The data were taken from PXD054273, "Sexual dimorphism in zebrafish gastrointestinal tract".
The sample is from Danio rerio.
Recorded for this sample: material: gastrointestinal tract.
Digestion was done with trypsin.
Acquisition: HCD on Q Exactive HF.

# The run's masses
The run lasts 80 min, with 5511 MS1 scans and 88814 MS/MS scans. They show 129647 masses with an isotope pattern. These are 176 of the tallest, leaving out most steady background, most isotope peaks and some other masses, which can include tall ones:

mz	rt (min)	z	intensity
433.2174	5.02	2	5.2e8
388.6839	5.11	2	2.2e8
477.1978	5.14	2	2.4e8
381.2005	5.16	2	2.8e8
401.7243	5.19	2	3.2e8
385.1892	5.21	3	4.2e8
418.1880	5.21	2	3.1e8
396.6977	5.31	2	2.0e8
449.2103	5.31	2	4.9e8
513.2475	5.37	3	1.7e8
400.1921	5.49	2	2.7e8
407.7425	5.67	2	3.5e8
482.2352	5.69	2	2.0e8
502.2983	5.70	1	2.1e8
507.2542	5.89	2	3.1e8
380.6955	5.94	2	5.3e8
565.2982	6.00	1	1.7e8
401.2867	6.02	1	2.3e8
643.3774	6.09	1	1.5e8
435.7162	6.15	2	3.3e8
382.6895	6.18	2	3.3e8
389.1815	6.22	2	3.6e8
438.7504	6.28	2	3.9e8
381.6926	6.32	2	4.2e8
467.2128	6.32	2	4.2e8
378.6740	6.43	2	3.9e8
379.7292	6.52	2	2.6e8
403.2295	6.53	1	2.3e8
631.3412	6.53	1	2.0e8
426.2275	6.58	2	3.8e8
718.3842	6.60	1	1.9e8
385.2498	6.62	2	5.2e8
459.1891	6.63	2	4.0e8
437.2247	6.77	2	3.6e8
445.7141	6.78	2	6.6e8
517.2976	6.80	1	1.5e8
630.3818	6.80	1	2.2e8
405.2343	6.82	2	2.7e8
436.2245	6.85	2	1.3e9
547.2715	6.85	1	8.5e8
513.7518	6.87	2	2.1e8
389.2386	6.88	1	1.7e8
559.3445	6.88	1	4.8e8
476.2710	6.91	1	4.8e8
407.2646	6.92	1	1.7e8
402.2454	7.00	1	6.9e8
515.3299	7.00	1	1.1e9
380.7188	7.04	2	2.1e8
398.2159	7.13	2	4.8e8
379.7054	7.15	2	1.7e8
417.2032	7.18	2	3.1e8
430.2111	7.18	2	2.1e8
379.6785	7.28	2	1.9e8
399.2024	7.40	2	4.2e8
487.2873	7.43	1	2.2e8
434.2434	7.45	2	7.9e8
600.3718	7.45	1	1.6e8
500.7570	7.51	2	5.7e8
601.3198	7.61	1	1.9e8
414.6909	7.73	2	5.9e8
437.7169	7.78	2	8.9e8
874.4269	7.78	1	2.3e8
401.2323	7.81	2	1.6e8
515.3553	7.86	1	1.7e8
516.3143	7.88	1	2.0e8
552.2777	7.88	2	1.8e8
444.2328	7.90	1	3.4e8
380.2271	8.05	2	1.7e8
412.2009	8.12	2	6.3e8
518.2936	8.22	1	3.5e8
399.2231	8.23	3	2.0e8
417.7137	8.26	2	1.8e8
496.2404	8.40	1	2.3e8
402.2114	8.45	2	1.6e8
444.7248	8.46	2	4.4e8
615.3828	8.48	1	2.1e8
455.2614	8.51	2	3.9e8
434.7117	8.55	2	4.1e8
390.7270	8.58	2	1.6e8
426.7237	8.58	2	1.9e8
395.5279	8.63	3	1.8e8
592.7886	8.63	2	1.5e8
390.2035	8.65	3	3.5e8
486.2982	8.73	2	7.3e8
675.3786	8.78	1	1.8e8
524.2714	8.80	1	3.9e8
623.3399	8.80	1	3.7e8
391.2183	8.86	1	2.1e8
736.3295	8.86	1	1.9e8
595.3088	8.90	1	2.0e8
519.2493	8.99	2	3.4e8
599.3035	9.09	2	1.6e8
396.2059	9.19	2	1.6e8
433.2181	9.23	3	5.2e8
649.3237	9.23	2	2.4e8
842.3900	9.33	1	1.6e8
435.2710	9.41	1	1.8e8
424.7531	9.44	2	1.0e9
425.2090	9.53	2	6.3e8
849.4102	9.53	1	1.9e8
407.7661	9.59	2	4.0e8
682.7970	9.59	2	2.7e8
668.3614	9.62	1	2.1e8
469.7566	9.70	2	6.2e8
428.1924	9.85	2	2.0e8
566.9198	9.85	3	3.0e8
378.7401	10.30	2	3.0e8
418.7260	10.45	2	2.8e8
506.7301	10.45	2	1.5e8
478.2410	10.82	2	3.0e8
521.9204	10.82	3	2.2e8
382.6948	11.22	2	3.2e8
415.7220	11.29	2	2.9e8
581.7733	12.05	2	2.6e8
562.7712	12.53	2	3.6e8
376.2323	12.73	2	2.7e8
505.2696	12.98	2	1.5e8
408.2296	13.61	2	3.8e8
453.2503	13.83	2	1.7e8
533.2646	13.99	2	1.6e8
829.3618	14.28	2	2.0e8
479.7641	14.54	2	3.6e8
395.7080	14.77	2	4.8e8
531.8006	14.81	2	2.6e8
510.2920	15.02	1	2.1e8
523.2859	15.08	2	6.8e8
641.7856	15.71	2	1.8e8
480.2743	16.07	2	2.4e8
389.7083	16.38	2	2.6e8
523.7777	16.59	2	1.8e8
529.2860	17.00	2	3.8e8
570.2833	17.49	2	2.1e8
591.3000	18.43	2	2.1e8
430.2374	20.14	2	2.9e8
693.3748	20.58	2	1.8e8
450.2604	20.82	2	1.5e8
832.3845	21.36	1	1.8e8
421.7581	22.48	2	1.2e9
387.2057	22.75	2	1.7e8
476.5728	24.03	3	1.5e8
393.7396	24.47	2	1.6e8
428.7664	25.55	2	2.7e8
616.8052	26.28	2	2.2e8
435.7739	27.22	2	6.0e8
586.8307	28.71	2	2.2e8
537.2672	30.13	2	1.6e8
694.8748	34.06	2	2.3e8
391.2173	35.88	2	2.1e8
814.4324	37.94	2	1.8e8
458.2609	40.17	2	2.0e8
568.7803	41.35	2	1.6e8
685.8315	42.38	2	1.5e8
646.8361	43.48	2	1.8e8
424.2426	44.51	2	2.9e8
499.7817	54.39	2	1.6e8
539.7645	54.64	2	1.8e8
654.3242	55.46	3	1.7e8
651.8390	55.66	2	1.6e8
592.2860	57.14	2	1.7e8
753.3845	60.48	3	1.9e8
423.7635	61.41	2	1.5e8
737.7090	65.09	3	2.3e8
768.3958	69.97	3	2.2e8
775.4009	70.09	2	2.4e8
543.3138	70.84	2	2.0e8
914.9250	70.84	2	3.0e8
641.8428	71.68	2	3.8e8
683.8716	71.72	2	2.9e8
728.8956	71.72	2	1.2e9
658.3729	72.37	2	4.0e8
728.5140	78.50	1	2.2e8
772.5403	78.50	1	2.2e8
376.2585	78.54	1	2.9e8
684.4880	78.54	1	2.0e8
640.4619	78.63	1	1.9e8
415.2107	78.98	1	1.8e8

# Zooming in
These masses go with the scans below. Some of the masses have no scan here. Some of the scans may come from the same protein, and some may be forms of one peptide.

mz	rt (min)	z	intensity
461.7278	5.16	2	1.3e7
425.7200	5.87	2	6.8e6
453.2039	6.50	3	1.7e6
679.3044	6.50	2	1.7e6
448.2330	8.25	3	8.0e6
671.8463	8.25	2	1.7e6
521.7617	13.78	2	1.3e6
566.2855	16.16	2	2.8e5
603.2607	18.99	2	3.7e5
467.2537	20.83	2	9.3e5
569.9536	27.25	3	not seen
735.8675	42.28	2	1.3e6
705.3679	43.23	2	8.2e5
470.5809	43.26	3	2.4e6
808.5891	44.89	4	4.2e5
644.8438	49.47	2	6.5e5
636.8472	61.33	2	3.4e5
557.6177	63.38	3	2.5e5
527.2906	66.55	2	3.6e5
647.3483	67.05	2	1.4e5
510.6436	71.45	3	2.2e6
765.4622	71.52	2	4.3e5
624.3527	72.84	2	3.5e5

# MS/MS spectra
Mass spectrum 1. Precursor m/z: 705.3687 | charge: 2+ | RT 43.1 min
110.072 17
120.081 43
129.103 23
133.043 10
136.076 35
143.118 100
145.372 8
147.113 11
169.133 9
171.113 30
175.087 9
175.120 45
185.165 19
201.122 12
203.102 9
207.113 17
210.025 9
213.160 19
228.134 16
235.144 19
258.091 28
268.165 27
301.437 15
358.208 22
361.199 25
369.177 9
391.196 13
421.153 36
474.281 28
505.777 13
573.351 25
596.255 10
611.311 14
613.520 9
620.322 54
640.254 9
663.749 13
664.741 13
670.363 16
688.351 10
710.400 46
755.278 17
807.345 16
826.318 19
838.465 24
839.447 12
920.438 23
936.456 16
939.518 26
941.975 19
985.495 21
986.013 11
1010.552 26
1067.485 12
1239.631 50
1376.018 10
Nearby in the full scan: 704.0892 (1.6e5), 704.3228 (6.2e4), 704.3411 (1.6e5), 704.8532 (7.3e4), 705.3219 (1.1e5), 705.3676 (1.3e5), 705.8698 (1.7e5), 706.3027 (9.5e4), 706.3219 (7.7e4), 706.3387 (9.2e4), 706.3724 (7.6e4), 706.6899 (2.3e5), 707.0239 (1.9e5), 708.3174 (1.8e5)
Ion assignments: 175.120 [y1 +R], 361.199 [y2 +W], 474.281 [y3 +L], 573.351 [y4 +V], 710.400 [y5 +H], 838.465 [y6 +Q], 939.518 [y7 +T], 1010.552 [y8 +A], 505.777 [y8²⁺], 1239.631 [y11 +GGD], 620.322 [y11²⁺], 171.113 [b2 +GI], 228.134 [b3 +G], 936.456 [b10], 611.311 [y11-H2O²⁺], 143.118 [a2], 185.165 [internal-VL-CO], 213.160 [internal-VL], 110.072 [immonium H]
Proposed peptide: GIGGDATQHVLWR [99%]
Source protein: Platelet-activating factor acetylhydrolase IB subunit alpha1 (pafah1b3, Q7ZTU4)

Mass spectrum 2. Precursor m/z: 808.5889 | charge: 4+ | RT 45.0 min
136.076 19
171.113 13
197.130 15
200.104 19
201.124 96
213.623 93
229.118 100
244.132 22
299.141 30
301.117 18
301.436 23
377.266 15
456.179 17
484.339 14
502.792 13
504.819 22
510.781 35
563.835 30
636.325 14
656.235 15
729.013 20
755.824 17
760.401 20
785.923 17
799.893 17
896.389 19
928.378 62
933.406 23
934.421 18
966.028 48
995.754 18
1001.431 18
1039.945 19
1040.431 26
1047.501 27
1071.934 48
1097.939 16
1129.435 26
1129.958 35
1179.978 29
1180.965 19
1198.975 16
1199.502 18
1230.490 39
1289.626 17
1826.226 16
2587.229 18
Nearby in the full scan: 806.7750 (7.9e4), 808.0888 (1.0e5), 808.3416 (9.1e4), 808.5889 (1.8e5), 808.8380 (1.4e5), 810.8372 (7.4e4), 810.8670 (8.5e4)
Ion assignments: 928.378 [y14²⁺], 1129.435 [y18²⁺], 1179.978 [y19²⁺ +T], 1230.490 [y20²⁺ +T], 229.118 [b2 +VE], 1071.934 [b20²⁺], 201.124 [a2], 301.117 [internal-GGDA], 136.076 [immonium Y]
Proposed peptide: VEIGGDAQTTDGTEPSHM[+15.9949]HYEDDENYFR picked at isotope +2 [55%]
Source protein: Galactocerebrosidase (galcb, Q7ZUD5), if the peptide is right

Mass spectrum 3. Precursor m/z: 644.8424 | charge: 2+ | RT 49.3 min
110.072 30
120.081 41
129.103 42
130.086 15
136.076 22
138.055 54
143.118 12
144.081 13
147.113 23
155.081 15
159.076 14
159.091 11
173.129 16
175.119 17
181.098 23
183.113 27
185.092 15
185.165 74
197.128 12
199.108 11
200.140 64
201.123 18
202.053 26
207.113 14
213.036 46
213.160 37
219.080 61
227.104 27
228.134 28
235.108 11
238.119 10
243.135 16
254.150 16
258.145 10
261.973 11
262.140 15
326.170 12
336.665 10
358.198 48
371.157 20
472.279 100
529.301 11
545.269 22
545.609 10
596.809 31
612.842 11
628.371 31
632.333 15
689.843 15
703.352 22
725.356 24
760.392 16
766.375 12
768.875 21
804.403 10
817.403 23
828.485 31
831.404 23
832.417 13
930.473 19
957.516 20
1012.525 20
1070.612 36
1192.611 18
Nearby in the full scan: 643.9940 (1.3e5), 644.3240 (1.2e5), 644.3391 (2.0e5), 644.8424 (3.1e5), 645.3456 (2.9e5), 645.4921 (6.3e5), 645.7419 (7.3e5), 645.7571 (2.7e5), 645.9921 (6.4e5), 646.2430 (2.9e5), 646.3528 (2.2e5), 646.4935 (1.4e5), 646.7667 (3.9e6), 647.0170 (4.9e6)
Ion assignments: 147.113 [y1 +K], 262.140 [y2 +D], 472.279 [y4 +PL], 628.371 [y6 +GV], 828.485 [y8 +SI], 957.516 [y9 +E], 1070.612 [y10 +L], 219.080 [b2 +AM[+15.9949]], 817.403 [b8], 129.103 [y1-H2O], 130.086 [y1-NH3], 358.198 [y3-NH3], 155.081 [b2-CH4SO], 254.150 [internal-GVP], 258.145 [internal-SIG], 326.170 [internal-PLD]
Proposed peptide: AM[+15.9949]LESIGVPLDK [99%]
Source protein: Tyrosine--tRNA ligase, cytoplasmic (yars1, Q6TGS6)

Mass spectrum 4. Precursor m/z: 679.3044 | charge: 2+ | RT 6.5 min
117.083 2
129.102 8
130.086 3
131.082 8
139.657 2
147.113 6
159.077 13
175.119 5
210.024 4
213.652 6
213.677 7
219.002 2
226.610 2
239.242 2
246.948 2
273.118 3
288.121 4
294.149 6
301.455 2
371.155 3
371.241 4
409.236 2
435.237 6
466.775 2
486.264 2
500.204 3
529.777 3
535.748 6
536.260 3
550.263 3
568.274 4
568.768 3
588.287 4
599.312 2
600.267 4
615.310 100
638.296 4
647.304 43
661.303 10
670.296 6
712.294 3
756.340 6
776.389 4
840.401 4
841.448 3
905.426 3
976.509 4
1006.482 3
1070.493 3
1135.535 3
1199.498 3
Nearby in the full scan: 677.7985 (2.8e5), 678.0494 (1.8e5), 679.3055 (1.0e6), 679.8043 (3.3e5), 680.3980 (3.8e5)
Ion assignments: 147.113 [y1 +K], 294.149 [y2 +M[+15.9949]], 712.294 [y6], 840.401 [y7 +K], 1070.493 [y9 +TE], 535.748 [y9²⁺], 600.267 [y10²⁺ +E], 159.077 [b2 +SA], 288.121 [b3 +E], 129.102 [y1-H2O], 130.086 [y1-NH3], 1135.535 [y10-CH4SO], 371.155 [b4-H2O], 500.204 [b5-H2O], 131.082 [a2], 647.304 [prec-CH4SO²⁺], 670.296 [prec-H2O²⁺]
Proposed peptide: SAETEKEM[+15.9949]AAM[+15.9949]K [99%]
Source protein: Myosin heavy chain, fast skeletal muscle (myhb, F1QVX3)

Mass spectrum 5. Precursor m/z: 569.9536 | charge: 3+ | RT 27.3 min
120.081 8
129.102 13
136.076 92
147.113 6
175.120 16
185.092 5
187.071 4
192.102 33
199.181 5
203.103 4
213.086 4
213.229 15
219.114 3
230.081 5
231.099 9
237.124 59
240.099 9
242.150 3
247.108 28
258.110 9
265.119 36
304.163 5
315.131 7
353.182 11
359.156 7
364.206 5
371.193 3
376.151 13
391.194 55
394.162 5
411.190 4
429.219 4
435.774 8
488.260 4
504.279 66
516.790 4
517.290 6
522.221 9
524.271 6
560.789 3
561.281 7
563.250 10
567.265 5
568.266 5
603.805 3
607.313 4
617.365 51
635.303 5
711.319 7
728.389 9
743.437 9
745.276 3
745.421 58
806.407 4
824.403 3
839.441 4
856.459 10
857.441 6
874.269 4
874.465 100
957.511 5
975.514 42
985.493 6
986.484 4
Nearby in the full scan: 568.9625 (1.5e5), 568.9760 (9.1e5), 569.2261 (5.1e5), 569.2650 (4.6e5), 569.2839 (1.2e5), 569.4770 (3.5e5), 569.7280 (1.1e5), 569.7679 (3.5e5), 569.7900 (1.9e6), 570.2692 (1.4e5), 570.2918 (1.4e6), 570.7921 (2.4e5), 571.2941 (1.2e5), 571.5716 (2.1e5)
Ion assignments: -
Proposed peptide: unknown
Some peaks fit a peptide that may have been co-isolated: YTEQLISER (2+), giving 175.120 [y1], 265.119 [b2], 304.163 [y2], 391.194 [y3], 394.162 [b3], 504.279 [y4], 522.221 [b4], 617.365 [y5], 635.303 [b5], 745.421 [y6], 874.465 [y7], 975.514 [y8]

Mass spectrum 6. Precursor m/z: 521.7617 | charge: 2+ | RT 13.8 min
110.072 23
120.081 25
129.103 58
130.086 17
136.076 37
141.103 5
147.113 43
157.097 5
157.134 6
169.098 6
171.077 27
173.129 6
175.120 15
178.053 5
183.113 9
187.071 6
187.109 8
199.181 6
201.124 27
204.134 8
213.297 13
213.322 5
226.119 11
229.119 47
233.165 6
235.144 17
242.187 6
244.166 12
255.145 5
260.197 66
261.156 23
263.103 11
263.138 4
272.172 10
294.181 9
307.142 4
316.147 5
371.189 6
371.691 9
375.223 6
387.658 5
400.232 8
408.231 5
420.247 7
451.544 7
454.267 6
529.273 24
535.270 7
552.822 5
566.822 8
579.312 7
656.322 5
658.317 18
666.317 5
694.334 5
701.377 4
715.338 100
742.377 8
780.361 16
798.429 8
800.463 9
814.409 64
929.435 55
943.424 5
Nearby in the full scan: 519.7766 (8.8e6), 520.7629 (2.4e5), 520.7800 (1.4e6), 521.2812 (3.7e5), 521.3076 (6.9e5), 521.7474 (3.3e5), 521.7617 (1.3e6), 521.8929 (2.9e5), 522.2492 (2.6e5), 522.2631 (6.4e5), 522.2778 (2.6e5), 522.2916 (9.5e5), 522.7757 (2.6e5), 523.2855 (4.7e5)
Ion assignments: 175.120 [y1 +R], 272.172 [y2 +P], 400.232 [y3 +Q], 529.273 [y4 +E], 658.317 [y5 +E], 715.338 [y6 +G], 814.409 [y7 +V], 929.435 [y8 +D], 229.119 [b2 +ID], 255.145 [y2-NH3], 201.124 [a2]
Proposed peptide: IDVGEEQPR [99%]
Source protein: Tyrosine--tRNA ligase, cytoplasmic (yars1, Q6TGS6)

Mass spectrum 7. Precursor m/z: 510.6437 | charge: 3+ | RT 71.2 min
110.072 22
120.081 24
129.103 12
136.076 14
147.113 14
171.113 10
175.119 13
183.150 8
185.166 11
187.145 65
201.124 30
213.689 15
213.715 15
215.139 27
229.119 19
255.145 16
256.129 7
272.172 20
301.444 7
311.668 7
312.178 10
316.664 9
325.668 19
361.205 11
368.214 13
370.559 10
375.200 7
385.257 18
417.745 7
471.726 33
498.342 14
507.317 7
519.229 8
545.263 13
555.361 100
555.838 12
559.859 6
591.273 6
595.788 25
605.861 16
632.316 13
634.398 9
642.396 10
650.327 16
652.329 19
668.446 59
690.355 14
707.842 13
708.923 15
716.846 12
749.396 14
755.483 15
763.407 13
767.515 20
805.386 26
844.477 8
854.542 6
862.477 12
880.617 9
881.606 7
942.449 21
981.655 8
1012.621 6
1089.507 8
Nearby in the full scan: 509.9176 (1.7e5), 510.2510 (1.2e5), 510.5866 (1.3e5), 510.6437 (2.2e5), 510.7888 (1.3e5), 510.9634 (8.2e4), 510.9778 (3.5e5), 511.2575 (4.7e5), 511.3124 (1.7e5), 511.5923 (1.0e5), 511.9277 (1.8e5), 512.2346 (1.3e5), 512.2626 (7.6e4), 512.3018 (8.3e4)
Ion assignments: 175.119 [y1 +R], 272.172 [y2 +P], 385.257 [y3 +L], 498.342 [y4 +L], 555.361 [y5 +G], 668.446 [y6 +L], 767.515 [y7 +V], 981.655 [y9 +TL], 559.859 [y10²⁺ +H], 708.923 [y13²⁺ +PNS], 650.327 [b6], 325.668 [b6²⁺], 763.407 [b7 +L], 862.477 [b8 +V], 255.145 [y2-NH3], 632.316 [b6-H2O], 316.664 [b6-H2O²⁺], 844.477 [b8-H2O], 183.150 [a2], 110.072 [immonium H]
Proposed peptide: LPNSHTLVLGLLPR [99%]
Source protein: Platelet-activating factor acetylhydrolase IB subunit alpha1 (pafah1b3, Q7ZTU4)

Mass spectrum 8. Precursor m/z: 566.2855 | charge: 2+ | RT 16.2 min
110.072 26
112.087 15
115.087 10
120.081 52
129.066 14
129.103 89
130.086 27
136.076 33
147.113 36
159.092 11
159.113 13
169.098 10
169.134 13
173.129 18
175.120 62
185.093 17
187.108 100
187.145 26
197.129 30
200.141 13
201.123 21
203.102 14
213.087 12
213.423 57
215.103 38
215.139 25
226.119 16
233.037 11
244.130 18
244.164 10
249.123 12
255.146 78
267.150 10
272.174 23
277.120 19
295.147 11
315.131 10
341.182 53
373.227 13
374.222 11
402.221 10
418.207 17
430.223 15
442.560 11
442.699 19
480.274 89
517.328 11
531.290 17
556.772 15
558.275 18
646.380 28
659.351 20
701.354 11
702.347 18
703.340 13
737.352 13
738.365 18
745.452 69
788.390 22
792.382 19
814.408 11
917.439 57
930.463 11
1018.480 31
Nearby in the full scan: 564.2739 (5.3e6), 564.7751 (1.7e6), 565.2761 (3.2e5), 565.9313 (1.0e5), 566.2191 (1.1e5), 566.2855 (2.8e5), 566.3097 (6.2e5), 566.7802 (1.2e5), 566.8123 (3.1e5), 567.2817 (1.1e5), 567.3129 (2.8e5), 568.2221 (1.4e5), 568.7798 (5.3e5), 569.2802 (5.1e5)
Ion assignments: 175.120 [y1 +R], 418.207 [y3 +QD], 531.290 [y4 +L], 659.351 [y5 +Q], 788.390 [y6 +E], 917.439 [y7 +E], 1018.480 [y8 +T], 215.139 [b2 +IT], 197.129 [b2-H2O], 187.145 [a2], 112.087 [immonium R-NH3]
Proposed peptide: ITEEQLQDR [99%]
Source protein: Tyrosine--tRNA ligase, cytoplasmic (yars1, Q6TGS6)

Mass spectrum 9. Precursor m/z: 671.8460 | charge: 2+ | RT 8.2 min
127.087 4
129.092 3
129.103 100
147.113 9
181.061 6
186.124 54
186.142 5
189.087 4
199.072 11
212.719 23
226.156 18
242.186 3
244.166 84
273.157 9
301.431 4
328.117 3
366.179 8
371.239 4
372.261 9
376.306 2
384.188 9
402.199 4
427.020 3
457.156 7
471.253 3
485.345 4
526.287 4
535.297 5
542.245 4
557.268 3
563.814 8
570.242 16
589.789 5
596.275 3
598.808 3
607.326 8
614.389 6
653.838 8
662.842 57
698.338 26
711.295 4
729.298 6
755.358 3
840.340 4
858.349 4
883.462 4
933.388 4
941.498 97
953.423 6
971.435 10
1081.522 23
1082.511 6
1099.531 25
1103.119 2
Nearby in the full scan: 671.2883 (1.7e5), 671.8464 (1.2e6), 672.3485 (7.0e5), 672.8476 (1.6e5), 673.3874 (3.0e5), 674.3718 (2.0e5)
Ion assignments: 147.113 [y1 +K], 244.166 [y2 +P], 372.261 [y3 +K], 485.345 [y4 +L], 614.389 [y5 +E], 941.498 [y8 +PDD], 471.253 [y8²⁺], 535.297 [y9²⁺ +K], 563.814 [y10²⁺ +G], 607.326 [y11²⁺ +S], 402.199 [b4], 858.349 [b8], 971.435 [b9 +L], 1099.531 [b10 +K], 129.103 [y1-H2O], 226.156 [y2-H2O], 598.808 [y11-NH3²⁺], 199.072 [b2-H2O], 384.188 [b4-H2O], 596.275 [b6-H2O], 711.295 [b7-H2O], 840.340 [b8-H2O], 953.423 [b9-H2O], 1081.522 [b10-H2O], 1082.511 [b10-NH3], 589.789 [b11-H2O²⁺], 189.087 [a2], 662.842 [prec-H2O²⁺], 186.124 [internal-GK], 242.186 [internal-LK], 273.157 [internal-SGK], 328.117 [internal-PDD], 457.156 [internal-PDDE], 570.242 [internal-PDDEL], 698.338 [internal-PDDELK]
Proposed peptide: ESGKPDDELKPK [99%]
Source protein: Tyrosine--tRNA ligase, cytoplasmic (yars1, Q6TGS6)

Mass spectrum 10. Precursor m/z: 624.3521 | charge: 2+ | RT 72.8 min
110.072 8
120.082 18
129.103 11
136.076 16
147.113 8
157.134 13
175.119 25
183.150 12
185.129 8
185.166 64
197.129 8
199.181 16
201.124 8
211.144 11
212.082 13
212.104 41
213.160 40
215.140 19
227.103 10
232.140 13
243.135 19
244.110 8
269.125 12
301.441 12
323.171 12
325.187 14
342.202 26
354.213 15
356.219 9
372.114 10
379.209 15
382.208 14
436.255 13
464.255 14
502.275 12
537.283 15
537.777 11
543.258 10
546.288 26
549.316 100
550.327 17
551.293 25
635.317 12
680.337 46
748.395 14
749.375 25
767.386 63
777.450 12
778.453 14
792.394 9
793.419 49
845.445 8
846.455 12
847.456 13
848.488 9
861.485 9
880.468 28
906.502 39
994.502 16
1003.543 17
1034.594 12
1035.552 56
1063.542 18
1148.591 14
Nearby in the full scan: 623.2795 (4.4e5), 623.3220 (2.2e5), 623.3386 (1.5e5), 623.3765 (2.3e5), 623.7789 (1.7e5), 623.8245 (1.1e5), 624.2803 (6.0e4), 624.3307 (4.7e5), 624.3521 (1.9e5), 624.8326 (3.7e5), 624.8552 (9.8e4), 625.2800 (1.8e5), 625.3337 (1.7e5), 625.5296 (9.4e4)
Ion assignments: 175.119 [y1 +R], 464.255 [y4 +FAA], 551.293 [y5 +S], 680.337 [y6 +E], 793.419 [y7 +L], 906.502 [y8 +L], 1035.552 [y9 +E], 213.160 [b2 +VL], 342.202 [b3 +E], 185.166 [a2], 356.219 [internal-LEL], 120.082 [immonium F]
Proposed peptide: VLELLESFAAR [99%]
Source protein: RILP-like protein 2 (rilp, E7F6M9)

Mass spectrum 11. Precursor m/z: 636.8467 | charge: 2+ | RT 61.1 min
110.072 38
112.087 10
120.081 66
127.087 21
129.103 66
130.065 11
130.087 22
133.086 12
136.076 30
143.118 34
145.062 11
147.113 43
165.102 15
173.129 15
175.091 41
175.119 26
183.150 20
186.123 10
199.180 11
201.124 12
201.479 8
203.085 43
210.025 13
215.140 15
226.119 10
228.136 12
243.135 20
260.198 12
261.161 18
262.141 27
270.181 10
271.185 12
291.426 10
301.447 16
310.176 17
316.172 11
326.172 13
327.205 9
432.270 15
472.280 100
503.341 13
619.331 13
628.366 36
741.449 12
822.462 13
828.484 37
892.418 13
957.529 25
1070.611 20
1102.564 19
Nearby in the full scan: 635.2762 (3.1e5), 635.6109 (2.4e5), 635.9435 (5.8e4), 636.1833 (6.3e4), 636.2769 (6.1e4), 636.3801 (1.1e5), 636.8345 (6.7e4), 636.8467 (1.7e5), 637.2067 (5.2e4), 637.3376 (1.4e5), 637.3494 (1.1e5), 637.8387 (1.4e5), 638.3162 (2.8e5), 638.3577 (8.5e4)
Against scan 3, the neutral mass is about 15.99 Da lighter. The peaks in common include that scan's y1, y2, y4, y6, y8, y9 and y10. Shifted by that mass: that scan's b2 to 203.085.
Ion assignments: 147.113 [y1 +K], 262.141 [y2 +D], 472.280 [y4 +PL], 628.366 [y6 +GV], 741.449 [y7 +I], 828.484 [y8 +S], 957.529 [y9 +E], 1070.611 [y10 +L], 203.085 [b2 +AM], 316.172 [b3 +L], 129.103 [y1-H2O], 130.087 [y1-NH3], 175.091 [a2], 270.181 [internal-IGV], 326.172 [internal-PLD]
Proposed peptide: AMLESIGVPLDK [99%]
Source protein: Tyrosine--tRNA ligase, cytoplasmic (yars1, Q6TGS6)

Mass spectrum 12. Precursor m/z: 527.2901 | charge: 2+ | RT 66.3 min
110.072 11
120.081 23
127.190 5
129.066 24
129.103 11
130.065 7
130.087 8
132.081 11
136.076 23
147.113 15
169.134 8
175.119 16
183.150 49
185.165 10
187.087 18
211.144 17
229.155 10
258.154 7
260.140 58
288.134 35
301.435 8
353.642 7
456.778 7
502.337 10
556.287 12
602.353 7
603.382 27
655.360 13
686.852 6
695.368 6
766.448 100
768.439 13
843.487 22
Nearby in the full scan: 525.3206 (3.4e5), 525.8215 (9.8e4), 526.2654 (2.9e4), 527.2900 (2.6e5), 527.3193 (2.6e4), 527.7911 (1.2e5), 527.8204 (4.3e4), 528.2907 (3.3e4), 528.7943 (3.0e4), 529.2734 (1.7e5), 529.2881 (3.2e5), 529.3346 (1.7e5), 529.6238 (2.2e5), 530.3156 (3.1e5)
Ion assignments: 175.119 [y1 +R], 502.337 [y4 +LTL], 603.382 [y5 +T], 766.448 [y6 +Y], 288.134 [b2 +TW], 260.140 [a2], 136.076 [immonium Y]
Proposed peptide: TWYTLTLR [95%]
Source protein: Galactocerebrosidase (galcb, Q7ZUD5)

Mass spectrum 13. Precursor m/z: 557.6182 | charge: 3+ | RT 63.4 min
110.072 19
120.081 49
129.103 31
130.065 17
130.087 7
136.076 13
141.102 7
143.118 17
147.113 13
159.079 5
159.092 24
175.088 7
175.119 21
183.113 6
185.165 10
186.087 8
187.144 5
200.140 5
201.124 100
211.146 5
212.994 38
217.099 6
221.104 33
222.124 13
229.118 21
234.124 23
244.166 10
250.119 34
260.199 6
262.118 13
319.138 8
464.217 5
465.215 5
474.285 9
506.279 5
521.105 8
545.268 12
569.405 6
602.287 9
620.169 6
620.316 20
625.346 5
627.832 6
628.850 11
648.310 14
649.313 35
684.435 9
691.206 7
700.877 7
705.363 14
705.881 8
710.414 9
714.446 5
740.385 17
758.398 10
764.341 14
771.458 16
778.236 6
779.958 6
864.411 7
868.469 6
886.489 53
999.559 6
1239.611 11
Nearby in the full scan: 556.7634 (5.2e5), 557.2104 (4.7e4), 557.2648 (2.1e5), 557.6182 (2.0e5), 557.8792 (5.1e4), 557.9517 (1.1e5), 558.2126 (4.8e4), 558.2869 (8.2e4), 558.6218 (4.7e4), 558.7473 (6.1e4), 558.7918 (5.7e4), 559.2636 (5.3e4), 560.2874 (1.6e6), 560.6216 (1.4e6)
Relative to scan 1, the neutral mass is about 261.11 Da heavier. The peaks in common include scan 1's y1, y3, y5, y11 and y11²⁺.
Ion assignments: 175.119 [y1 +R], 474.285 [y3 +LW], 710.414 [y5 +HV], 1239.611 [y11], 620.316 [y11²⁺], 705.363 [y13²⁺ +GI], 262.118 [b2 +NF], 319.138 [b3 +G], 234.124 [a2], 110.072 [immonium H], 120.081 [immonium F], 159.092 [immonium W]
Proposed peptide: NFGIGGDATQHVLWR [70%]
Source protein: Platelet-activating factor acetylhydrolase IB subunit alpha1 (pafah1b3, Q7ZTU4), if the peptide is right

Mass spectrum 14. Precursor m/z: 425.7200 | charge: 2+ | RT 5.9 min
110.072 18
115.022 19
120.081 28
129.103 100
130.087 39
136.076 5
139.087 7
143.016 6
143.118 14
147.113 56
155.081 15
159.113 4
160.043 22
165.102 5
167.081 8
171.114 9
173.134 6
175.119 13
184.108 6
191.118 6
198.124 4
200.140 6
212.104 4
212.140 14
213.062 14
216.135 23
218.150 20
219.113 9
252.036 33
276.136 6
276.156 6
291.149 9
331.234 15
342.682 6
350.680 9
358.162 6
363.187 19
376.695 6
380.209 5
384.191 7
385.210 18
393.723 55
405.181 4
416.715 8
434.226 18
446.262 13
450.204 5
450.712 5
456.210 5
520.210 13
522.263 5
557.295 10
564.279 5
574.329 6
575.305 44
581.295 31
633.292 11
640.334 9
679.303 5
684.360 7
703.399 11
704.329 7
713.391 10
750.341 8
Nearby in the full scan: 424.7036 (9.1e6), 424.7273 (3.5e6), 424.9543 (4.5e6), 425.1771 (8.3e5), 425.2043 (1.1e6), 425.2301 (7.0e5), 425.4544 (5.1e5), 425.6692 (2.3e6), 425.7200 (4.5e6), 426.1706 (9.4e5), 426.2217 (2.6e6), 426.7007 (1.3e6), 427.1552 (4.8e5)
Ion assignments: 147.113 [y1 +K], 218.150 [y2 +A], 331.234 [y3 +L], 446.262 [y4 +D], 575.305 [y5 +E], 703.399 [y6 +K], 276.136 [b2 +M[+15.9949]K], 405.181 [b3 +E], 520.210 [b4 +D], 633.292 [b5 +L], 704.329 [b6 +A], 129.103 [y1-H2O], 130.087 [y1-NH3], 200.140 [y2-H2O], 557.295 [y5-H2O], 212.140 [b2-CH4SO], 456.210 [b4-CH4SO], 640.334 [b6-CH4SO], 393.723 [prec-CH4SO²⁺], 416.715 [prec-H2O²⁺], 358.162 [internal-EDL]
Proposed peptide: M[+15.9949]KEDLAK [99%]
Source protein: Myosin heavy chain, fast skeletal muscle (myhb, F1QVX3)

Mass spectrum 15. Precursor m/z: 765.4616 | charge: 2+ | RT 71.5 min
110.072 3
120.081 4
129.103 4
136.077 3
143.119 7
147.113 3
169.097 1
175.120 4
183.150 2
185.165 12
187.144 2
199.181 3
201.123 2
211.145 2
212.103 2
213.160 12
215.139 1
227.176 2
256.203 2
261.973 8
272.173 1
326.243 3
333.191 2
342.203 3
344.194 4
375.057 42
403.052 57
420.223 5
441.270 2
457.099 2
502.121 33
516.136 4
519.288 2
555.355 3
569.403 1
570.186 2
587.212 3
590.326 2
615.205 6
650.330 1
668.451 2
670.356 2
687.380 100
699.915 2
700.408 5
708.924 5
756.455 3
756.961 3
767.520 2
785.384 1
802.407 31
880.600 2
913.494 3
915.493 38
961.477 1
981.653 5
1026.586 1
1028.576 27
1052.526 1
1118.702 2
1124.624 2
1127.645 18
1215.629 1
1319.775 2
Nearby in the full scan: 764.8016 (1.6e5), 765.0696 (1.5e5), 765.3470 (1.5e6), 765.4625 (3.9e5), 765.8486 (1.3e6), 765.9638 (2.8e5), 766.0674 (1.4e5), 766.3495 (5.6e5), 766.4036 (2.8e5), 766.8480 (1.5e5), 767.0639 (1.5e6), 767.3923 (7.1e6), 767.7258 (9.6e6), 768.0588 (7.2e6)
The same neutral mass as scan 7, in a different charge state and at about the same time. Shared peaks include that scan's b6, y1, y2, y5, y6, y7, y9 and y13²⁺.
Ion assignments: 175.120 [y1 +R], 272.173 [y2 +P], 555.355 [y5 +GLL], 668.451 [y6 +L], 767.520 [y7 +V], 880.600 [y8 +L], 981.653 [y9 +T], 1118.702 [y10 +H], 1319.775 [y12 +NS], 708.924 [y13²⁺ +P], 211.145 [b2 +LP], 650.330 [b6], 699.915 [y13-H2O²⁺], 700.408 [y13-NH3²⁺], 1127.645 [b11-H2O], 183.150 [a2], 756.455 [prec-H2O²⁺], 756.961 [prec-NH3²⁺], 110.072 [immonium H]
Proposed peptide: LPNSHTLVLGLLPR [90%]
Source protein: Platelet-activating factor acetylhydrolase IB subunit alpha1 (pafah1b3, Q7ZTU4)

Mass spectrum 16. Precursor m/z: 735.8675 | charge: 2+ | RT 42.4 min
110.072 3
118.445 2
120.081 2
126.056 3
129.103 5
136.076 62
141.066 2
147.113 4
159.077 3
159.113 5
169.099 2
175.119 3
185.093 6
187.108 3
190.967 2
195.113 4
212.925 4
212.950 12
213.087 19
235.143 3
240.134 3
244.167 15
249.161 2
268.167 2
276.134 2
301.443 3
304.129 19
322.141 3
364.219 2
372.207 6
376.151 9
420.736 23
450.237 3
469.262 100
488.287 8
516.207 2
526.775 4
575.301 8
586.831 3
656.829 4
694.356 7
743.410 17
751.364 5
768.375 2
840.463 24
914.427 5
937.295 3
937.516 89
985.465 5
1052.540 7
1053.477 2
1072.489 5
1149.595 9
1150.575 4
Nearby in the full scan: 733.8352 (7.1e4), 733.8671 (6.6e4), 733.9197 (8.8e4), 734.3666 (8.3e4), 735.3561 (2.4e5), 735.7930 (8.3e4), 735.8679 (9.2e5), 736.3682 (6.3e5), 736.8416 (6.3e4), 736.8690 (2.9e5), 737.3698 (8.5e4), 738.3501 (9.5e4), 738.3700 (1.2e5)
Ion assignments: 147.113 [y1 +K], 244.167 [y2 +P], 488.287 [y4 +PF], 743.410 [y7 +PSA], 372.207 [y7²⁺], 840.463 [y8 +P], 420.736 [y8²⁺], 937.516 [y9 +P], 469.262 [y9²⁺], 1052.540 [y10 +D], 526.775 [y10²⁺], 1149.595 [y11 +P], 575.301 [y11²⁺], 656.829 [y12²⁺ +Y], 159.077 [b2 +GT], 322.141 [b3 +Y], 129.103 [y1-H2O], 141.066 [b2-H2O], 304.129 [b3-H2O], 516.207 [b5-H2O], 169.099 [internal-AP], 185.093 [internal-PS], 195.113 [internal-PP], 213.087 [internal-PD], 376.151 [internal-YPD], 450.237 [internal-PPPSA], 120.081 [immonium F], 136.076 [immonium Y]
Proposed peptide: GTYPDPPPSAPFPK [99%]
Source protein: Galactocerebrosidase (galcb, Q7ZUD5)

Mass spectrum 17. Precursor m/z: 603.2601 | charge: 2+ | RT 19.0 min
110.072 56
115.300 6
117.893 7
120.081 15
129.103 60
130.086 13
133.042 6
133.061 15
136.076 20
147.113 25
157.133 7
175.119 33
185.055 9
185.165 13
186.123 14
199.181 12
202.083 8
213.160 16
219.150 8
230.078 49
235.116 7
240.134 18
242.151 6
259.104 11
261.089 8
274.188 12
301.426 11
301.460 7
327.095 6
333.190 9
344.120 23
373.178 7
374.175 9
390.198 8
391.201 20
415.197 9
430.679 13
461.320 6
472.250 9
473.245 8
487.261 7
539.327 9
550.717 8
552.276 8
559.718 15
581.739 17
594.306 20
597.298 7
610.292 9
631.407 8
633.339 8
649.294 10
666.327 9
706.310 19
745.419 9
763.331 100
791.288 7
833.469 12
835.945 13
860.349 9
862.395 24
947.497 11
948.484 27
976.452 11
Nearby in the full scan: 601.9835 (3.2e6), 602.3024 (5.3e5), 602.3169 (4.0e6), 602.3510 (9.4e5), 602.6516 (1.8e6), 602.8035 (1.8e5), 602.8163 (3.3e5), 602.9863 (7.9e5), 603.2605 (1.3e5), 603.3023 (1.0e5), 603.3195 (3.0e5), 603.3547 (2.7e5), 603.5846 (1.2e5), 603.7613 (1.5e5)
Ion assignments: 175.119 [y1 +R], 649.294 [y5], 706.310 [y6 +G], 763.331 [y7 +G], 862.395 [y8 +V], 976.452 [y9 +N], 230.078 [b2 +ND], 344.120 [b3 +N], 327.095 [b3-NH3], 202.083 [a2], 133.042 [immonium C(cam)]
Proposed peptide: NDNVGGGC[+57.0215]WAR [99%]
Source protein: Galactocerebrosidase (galcb, Q7ZUD5)

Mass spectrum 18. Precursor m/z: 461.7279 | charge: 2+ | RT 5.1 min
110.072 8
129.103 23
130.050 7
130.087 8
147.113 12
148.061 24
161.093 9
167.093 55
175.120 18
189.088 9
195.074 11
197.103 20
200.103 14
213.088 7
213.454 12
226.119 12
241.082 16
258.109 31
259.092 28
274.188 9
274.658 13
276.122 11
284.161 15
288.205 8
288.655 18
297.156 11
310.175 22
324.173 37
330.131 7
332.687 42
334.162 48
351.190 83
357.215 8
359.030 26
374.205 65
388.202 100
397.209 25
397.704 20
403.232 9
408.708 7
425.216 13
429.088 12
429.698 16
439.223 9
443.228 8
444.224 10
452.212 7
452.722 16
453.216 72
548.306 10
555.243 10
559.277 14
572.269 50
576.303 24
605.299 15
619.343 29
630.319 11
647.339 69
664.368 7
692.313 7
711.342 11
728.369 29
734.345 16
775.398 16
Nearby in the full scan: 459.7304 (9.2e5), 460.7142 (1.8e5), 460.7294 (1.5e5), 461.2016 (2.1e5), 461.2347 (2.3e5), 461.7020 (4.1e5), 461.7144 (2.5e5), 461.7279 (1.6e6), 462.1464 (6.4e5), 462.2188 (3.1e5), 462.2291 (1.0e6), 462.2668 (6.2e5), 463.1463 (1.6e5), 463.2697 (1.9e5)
Ion assignments: 148.061 [y1 +E], 276.122 [y2 +Q], 572.269 [y6], 728.369 [y7 +R], 351.190 [b2 +H[+57.0215]R], 576.303 [b5 +PGA], 288.655 [b5²⁺], 647.339 [b6 +A], 324.173 [b6²⁺], 775.398 [b7 +Q], 388.202 [b7²⁺], 130.050 [y1-H2O], 258.109 [y2-H2O], 259.092 [y2-NH3], 330.131 [y3-NH3], 555.243 [y6-NH3], 711.342 [y7-NH3], 334.162 [b2-NH3], 559.277 [b5-NH3], 167.093 [a1], 548.306 [a5], 619.343 [a6], 452.722 [prec-H2O²⁺], 453.216 [prec-NH3²⁺], 200.103 [internal-AQ], 226.119 [internal-PGA], 297.156 [internal-PGAA], 425.216 [internal-PGAAQ], 110.072 [immonium H]
Proposed peptide: H[+57.0215]RPGAAQE [55%]; alternatively [+57.0215]-HRPGAAQE [35%]
Source protein: Cytochrome c oxidase subunit 8B (cox8b, X1WER9)

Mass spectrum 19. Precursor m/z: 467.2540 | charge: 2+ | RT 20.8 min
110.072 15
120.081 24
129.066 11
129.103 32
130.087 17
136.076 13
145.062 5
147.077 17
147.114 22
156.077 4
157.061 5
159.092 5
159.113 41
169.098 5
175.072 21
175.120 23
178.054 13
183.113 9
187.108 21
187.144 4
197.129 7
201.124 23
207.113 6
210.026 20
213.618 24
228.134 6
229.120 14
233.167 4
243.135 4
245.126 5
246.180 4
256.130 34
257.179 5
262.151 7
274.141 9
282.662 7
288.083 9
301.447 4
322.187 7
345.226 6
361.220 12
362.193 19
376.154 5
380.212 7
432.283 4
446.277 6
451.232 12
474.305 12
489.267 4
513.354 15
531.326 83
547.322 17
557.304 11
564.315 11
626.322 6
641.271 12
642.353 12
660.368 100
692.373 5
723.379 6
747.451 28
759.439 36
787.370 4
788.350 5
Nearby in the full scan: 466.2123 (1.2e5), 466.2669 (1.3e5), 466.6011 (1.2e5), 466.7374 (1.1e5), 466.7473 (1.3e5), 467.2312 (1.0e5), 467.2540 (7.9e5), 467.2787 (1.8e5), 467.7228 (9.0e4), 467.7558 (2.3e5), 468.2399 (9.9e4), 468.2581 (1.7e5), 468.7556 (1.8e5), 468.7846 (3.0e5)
Ion assignments: 175.120 [y1 +R], 262.151 [y2 +S], 361.220 [y3 +V], 474.305 [y4 +L], 531.326 [y5 +G], 660.368 [y6 +E], 759.439 [y7 +V], 175.072 [b2 +SS], 274.141 [b3 +V], 245.126 [y2-NH3], 642.353 [y6-H2O], 157.061 [b2-H2O], 256.130 [b3-H2O], 147.077 [a2]
Proposed peptide: SSVEGLVSR [99%]
Source protein: RILP-like protein 2 (rilp, E7F6M9)

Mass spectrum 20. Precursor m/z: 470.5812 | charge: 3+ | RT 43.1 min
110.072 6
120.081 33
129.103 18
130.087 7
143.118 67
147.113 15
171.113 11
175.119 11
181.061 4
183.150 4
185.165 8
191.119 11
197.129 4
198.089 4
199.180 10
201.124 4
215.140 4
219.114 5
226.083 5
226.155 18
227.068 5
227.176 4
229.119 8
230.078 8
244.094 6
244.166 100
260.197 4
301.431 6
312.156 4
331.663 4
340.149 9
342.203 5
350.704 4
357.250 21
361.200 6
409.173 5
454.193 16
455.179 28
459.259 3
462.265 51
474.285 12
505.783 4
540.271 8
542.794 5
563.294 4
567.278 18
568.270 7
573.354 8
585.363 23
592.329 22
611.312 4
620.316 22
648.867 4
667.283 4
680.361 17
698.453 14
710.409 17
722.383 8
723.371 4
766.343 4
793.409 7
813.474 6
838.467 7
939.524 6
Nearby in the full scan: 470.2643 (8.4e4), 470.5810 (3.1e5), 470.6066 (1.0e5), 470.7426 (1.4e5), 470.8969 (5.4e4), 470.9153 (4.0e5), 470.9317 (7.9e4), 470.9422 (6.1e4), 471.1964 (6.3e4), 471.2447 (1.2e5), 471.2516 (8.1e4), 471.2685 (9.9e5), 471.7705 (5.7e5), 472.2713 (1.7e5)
Same neutral mass as scan 1, at another charge and at about the same time. Recurring here: that scan's y2, y3, y4, y5, y6, y7, y8²⁺ and y11²⁺.
Ion assignments: 175.119 [y1 +R], 361.200 [y2 +W], 474.285 [y3 +L], 573.354 [y4 +V], 710.409 [y5 +H], 838.467 [y6 +Q], 939.524 [y7 +T], 505.783 [y8²⁺ +A], 563.294 [y9²⁺ +D], 620.316 [y11²⁺ +GG], 171.113 [b2 +GI], 611.312 [y11-H2O²⁺], 143.118 [a2], 230.078 [internal-GGD], 244.094 [internal-GDA], 110.072 [immonium H]
Proposed peptide: GIGGDATQHVLWR [99%]
Source protein: Platelet-activating factor acetylhydrolase IB subunit alpha1 (pafah1b3, Q7ZTU4)

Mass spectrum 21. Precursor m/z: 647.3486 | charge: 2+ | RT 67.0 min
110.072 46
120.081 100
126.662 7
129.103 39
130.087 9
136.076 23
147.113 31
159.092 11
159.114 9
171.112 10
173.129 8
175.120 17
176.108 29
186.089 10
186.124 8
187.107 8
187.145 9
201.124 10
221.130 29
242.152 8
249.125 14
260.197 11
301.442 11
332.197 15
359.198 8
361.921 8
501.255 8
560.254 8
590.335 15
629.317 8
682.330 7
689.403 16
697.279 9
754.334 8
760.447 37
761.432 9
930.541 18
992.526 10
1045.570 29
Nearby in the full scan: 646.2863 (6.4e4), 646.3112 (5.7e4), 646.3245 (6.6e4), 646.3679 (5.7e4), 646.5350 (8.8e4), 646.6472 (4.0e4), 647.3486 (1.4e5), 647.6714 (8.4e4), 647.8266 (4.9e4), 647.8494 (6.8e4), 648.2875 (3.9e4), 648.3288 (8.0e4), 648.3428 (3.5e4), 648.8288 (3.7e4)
Ion assignments: 147.113 [y1 +K], 260.197 [y2 +I], 590.335 [y5 +C[+57.0215]GL], 689.403 [y6 +V], 760.447 [y7 +A], 930.541 [y9 +GL], 1045.570 [y10 +D], 249.125 [b2 +FT], 129.103 [y1-H2O], 130.087 [y1-NH3], 221.130 [a2], 171.112 [internal-GL], 242.152 [internal-GLA], 120.081 [immonium F]
Proposed peptide: FTDGLAVC[+57.0215]GLIK [99%]
Source protein: Conserved oligomeric Golgi complex subunit 7 (cog7, Q08BK1)

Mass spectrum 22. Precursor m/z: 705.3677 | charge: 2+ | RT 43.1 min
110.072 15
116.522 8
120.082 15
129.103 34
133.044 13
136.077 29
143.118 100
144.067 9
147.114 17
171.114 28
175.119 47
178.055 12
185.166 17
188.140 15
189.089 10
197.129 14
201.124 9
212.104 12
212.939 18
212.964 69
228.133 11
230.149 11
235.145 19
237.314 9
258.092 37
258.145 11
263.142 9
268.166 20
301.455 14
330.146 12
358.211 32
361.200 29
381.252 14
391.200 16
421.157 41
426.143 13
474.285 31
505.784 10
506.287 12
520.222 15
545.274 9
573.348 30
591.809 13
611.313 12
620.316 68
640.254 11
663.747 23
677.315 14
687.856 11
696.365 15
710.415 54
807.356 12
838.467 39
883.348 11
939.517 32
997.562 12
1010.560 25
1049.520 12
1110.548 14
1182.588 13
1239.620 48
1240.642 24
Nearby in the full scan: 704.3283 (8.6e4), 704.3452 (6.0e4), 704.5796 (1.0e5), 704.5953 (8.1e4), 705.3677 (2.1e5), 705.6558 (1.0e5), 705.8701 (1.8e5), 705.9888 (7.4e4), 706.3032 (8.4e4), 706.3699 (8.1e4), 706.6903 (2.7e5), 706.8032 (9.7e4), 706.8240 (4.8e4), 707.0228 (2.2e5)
The same neutral mass as scan 20, at another charge and at about the same time. The peaks in common include scan 20's y2, y3, y4, y5, y6, y7, y8²⁺ and y11²⁺.
Ion assignments: 175.119 [y1 +R], 361.200 [y2 +W], 474.285 [y3 +L], 573.348 [y4 +V], 710.415 [y5 +H], 838.467 [y6 +Q], 939.517 [y7 +T], 1010.560 [y8 +A], 505.784 [y8²⁺], 1182.588 [y10 +GD], 591.809 [y10²⁺], 1239.620 [y11 +G], 620.316 [y11²⁺], 171.114 [b2 +GI], 228.133 [b3 +G], 1049.520 [b11], 611.313 [y11-H2O²⁺], 143.118 [a2], 696.365 [prec-H2O²⁺], 110.072 [immonium H], 506.287 [y8²⁺+i]
Proposed peptide: GIGGDATQHVLWR [99%]
Source protein: Platelet-activating factor acetylhydrolase IB subunit alpha1 (pafah1b3, Q7ZTU4)

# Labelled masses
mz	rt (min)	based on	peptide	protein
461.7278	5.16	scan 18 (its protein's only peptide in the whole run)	H[+57.0215]RPGAAQE (site uncertain)	cox8b (rests on one peptide)
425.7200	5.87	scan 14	M[+15.9949]KEDLAK	myhb
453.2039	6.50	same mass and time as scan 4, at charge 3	SAETEKEM[+15.9949]AAM[+15.9949]K	myhb
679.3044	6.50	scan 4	SAETEKEM[+15.9949]AAM[+15.9949]K	myhb
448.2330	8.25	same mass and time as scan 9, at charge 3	ESGKPDDELKPK	yars1
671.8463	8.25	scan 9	ESGKPDDELKPK	yars1
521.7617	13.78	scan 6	IDVGEEQPR	yars1
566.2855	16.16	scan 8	ITEEQLQDR	yars1
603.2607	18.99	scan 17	NDNVGGGC[+57.0215]WAR	galcb
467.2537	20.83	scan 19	SSVEGLVSR	rilp
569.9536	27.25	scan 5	unlabelled	-
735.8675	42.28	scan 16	GTYPDPPPSAPFPK	galcb
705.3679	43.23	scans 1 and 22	GIGGDATQHVLWR	pafah1b3
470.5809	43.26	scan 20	GIGGDATQHVLWR	pafah1b3
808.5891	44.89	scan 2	VEIGGDAQTTDGTEPSHM[+15.9949]HYEDDENYFR picked at isotope +2 (uncertain)	galcb, if the peptide is right
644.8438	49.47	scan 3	AM[+15.9949]LESIGVPLDK	yars1
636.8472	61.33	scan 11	AMLESIGVPLDK	yars1
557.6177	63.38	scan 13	NFGIGGDATQHVLWR (uncertain)	pafah1b3, if the peptide is right
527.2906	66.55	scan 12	TWYTLTLR	galcb
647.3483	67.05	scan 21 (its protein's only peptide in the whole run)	FTDGLAVC[+57.0215]GLIK	cog7 (rests on one peptide)
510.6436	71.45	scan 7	LPNSHTLVLGLLPR	pafah1b3
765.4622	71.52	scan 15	LPNSHTLVLGLLPR	pafah1b3
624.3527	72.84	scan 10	VLELLESFAAR	rilp

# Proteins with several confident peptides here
- Scans 1, 7, 15, 20 and 22: 2 peptides of Platelet-activating factor acetylhydrolase IB subunit alpha1 (pafah1b3, Q7ZTU4). These scans cover residues 71-83 and 128-141 of its 221 residues. Scan 13 may belong here too.
- Scans 3, 6, 8, 9 and 11: 4 peptides of Tyrosine--tRNA ligase, cytoplasmic (yars1, Q6TGS6). These scans cover residues 103-114, 393-401, 411-419 and 474-485 of its 529 residues.
- Scans 4 and 14: 2 peptides of Myosin heavy chain, fast skeletal muscle (myhb, F1QVX3). These scans cover residues 844-855 and 861-867 of its 1937 residues.
- Scans 10 and 19: 2 peptides of RILP-like protein 2 (rilp, E7F6M9). These scans cover residues 56-64 and 68-78 of its 441 residues.
- Scans 12, 16 and 17: 3 peptides of Galactocerebrosidase (galcb, Q7ZUD5). These scans cover residues 262-272, 456-469 and 608-615 of its 664 residues. Scan 2 may belong here too.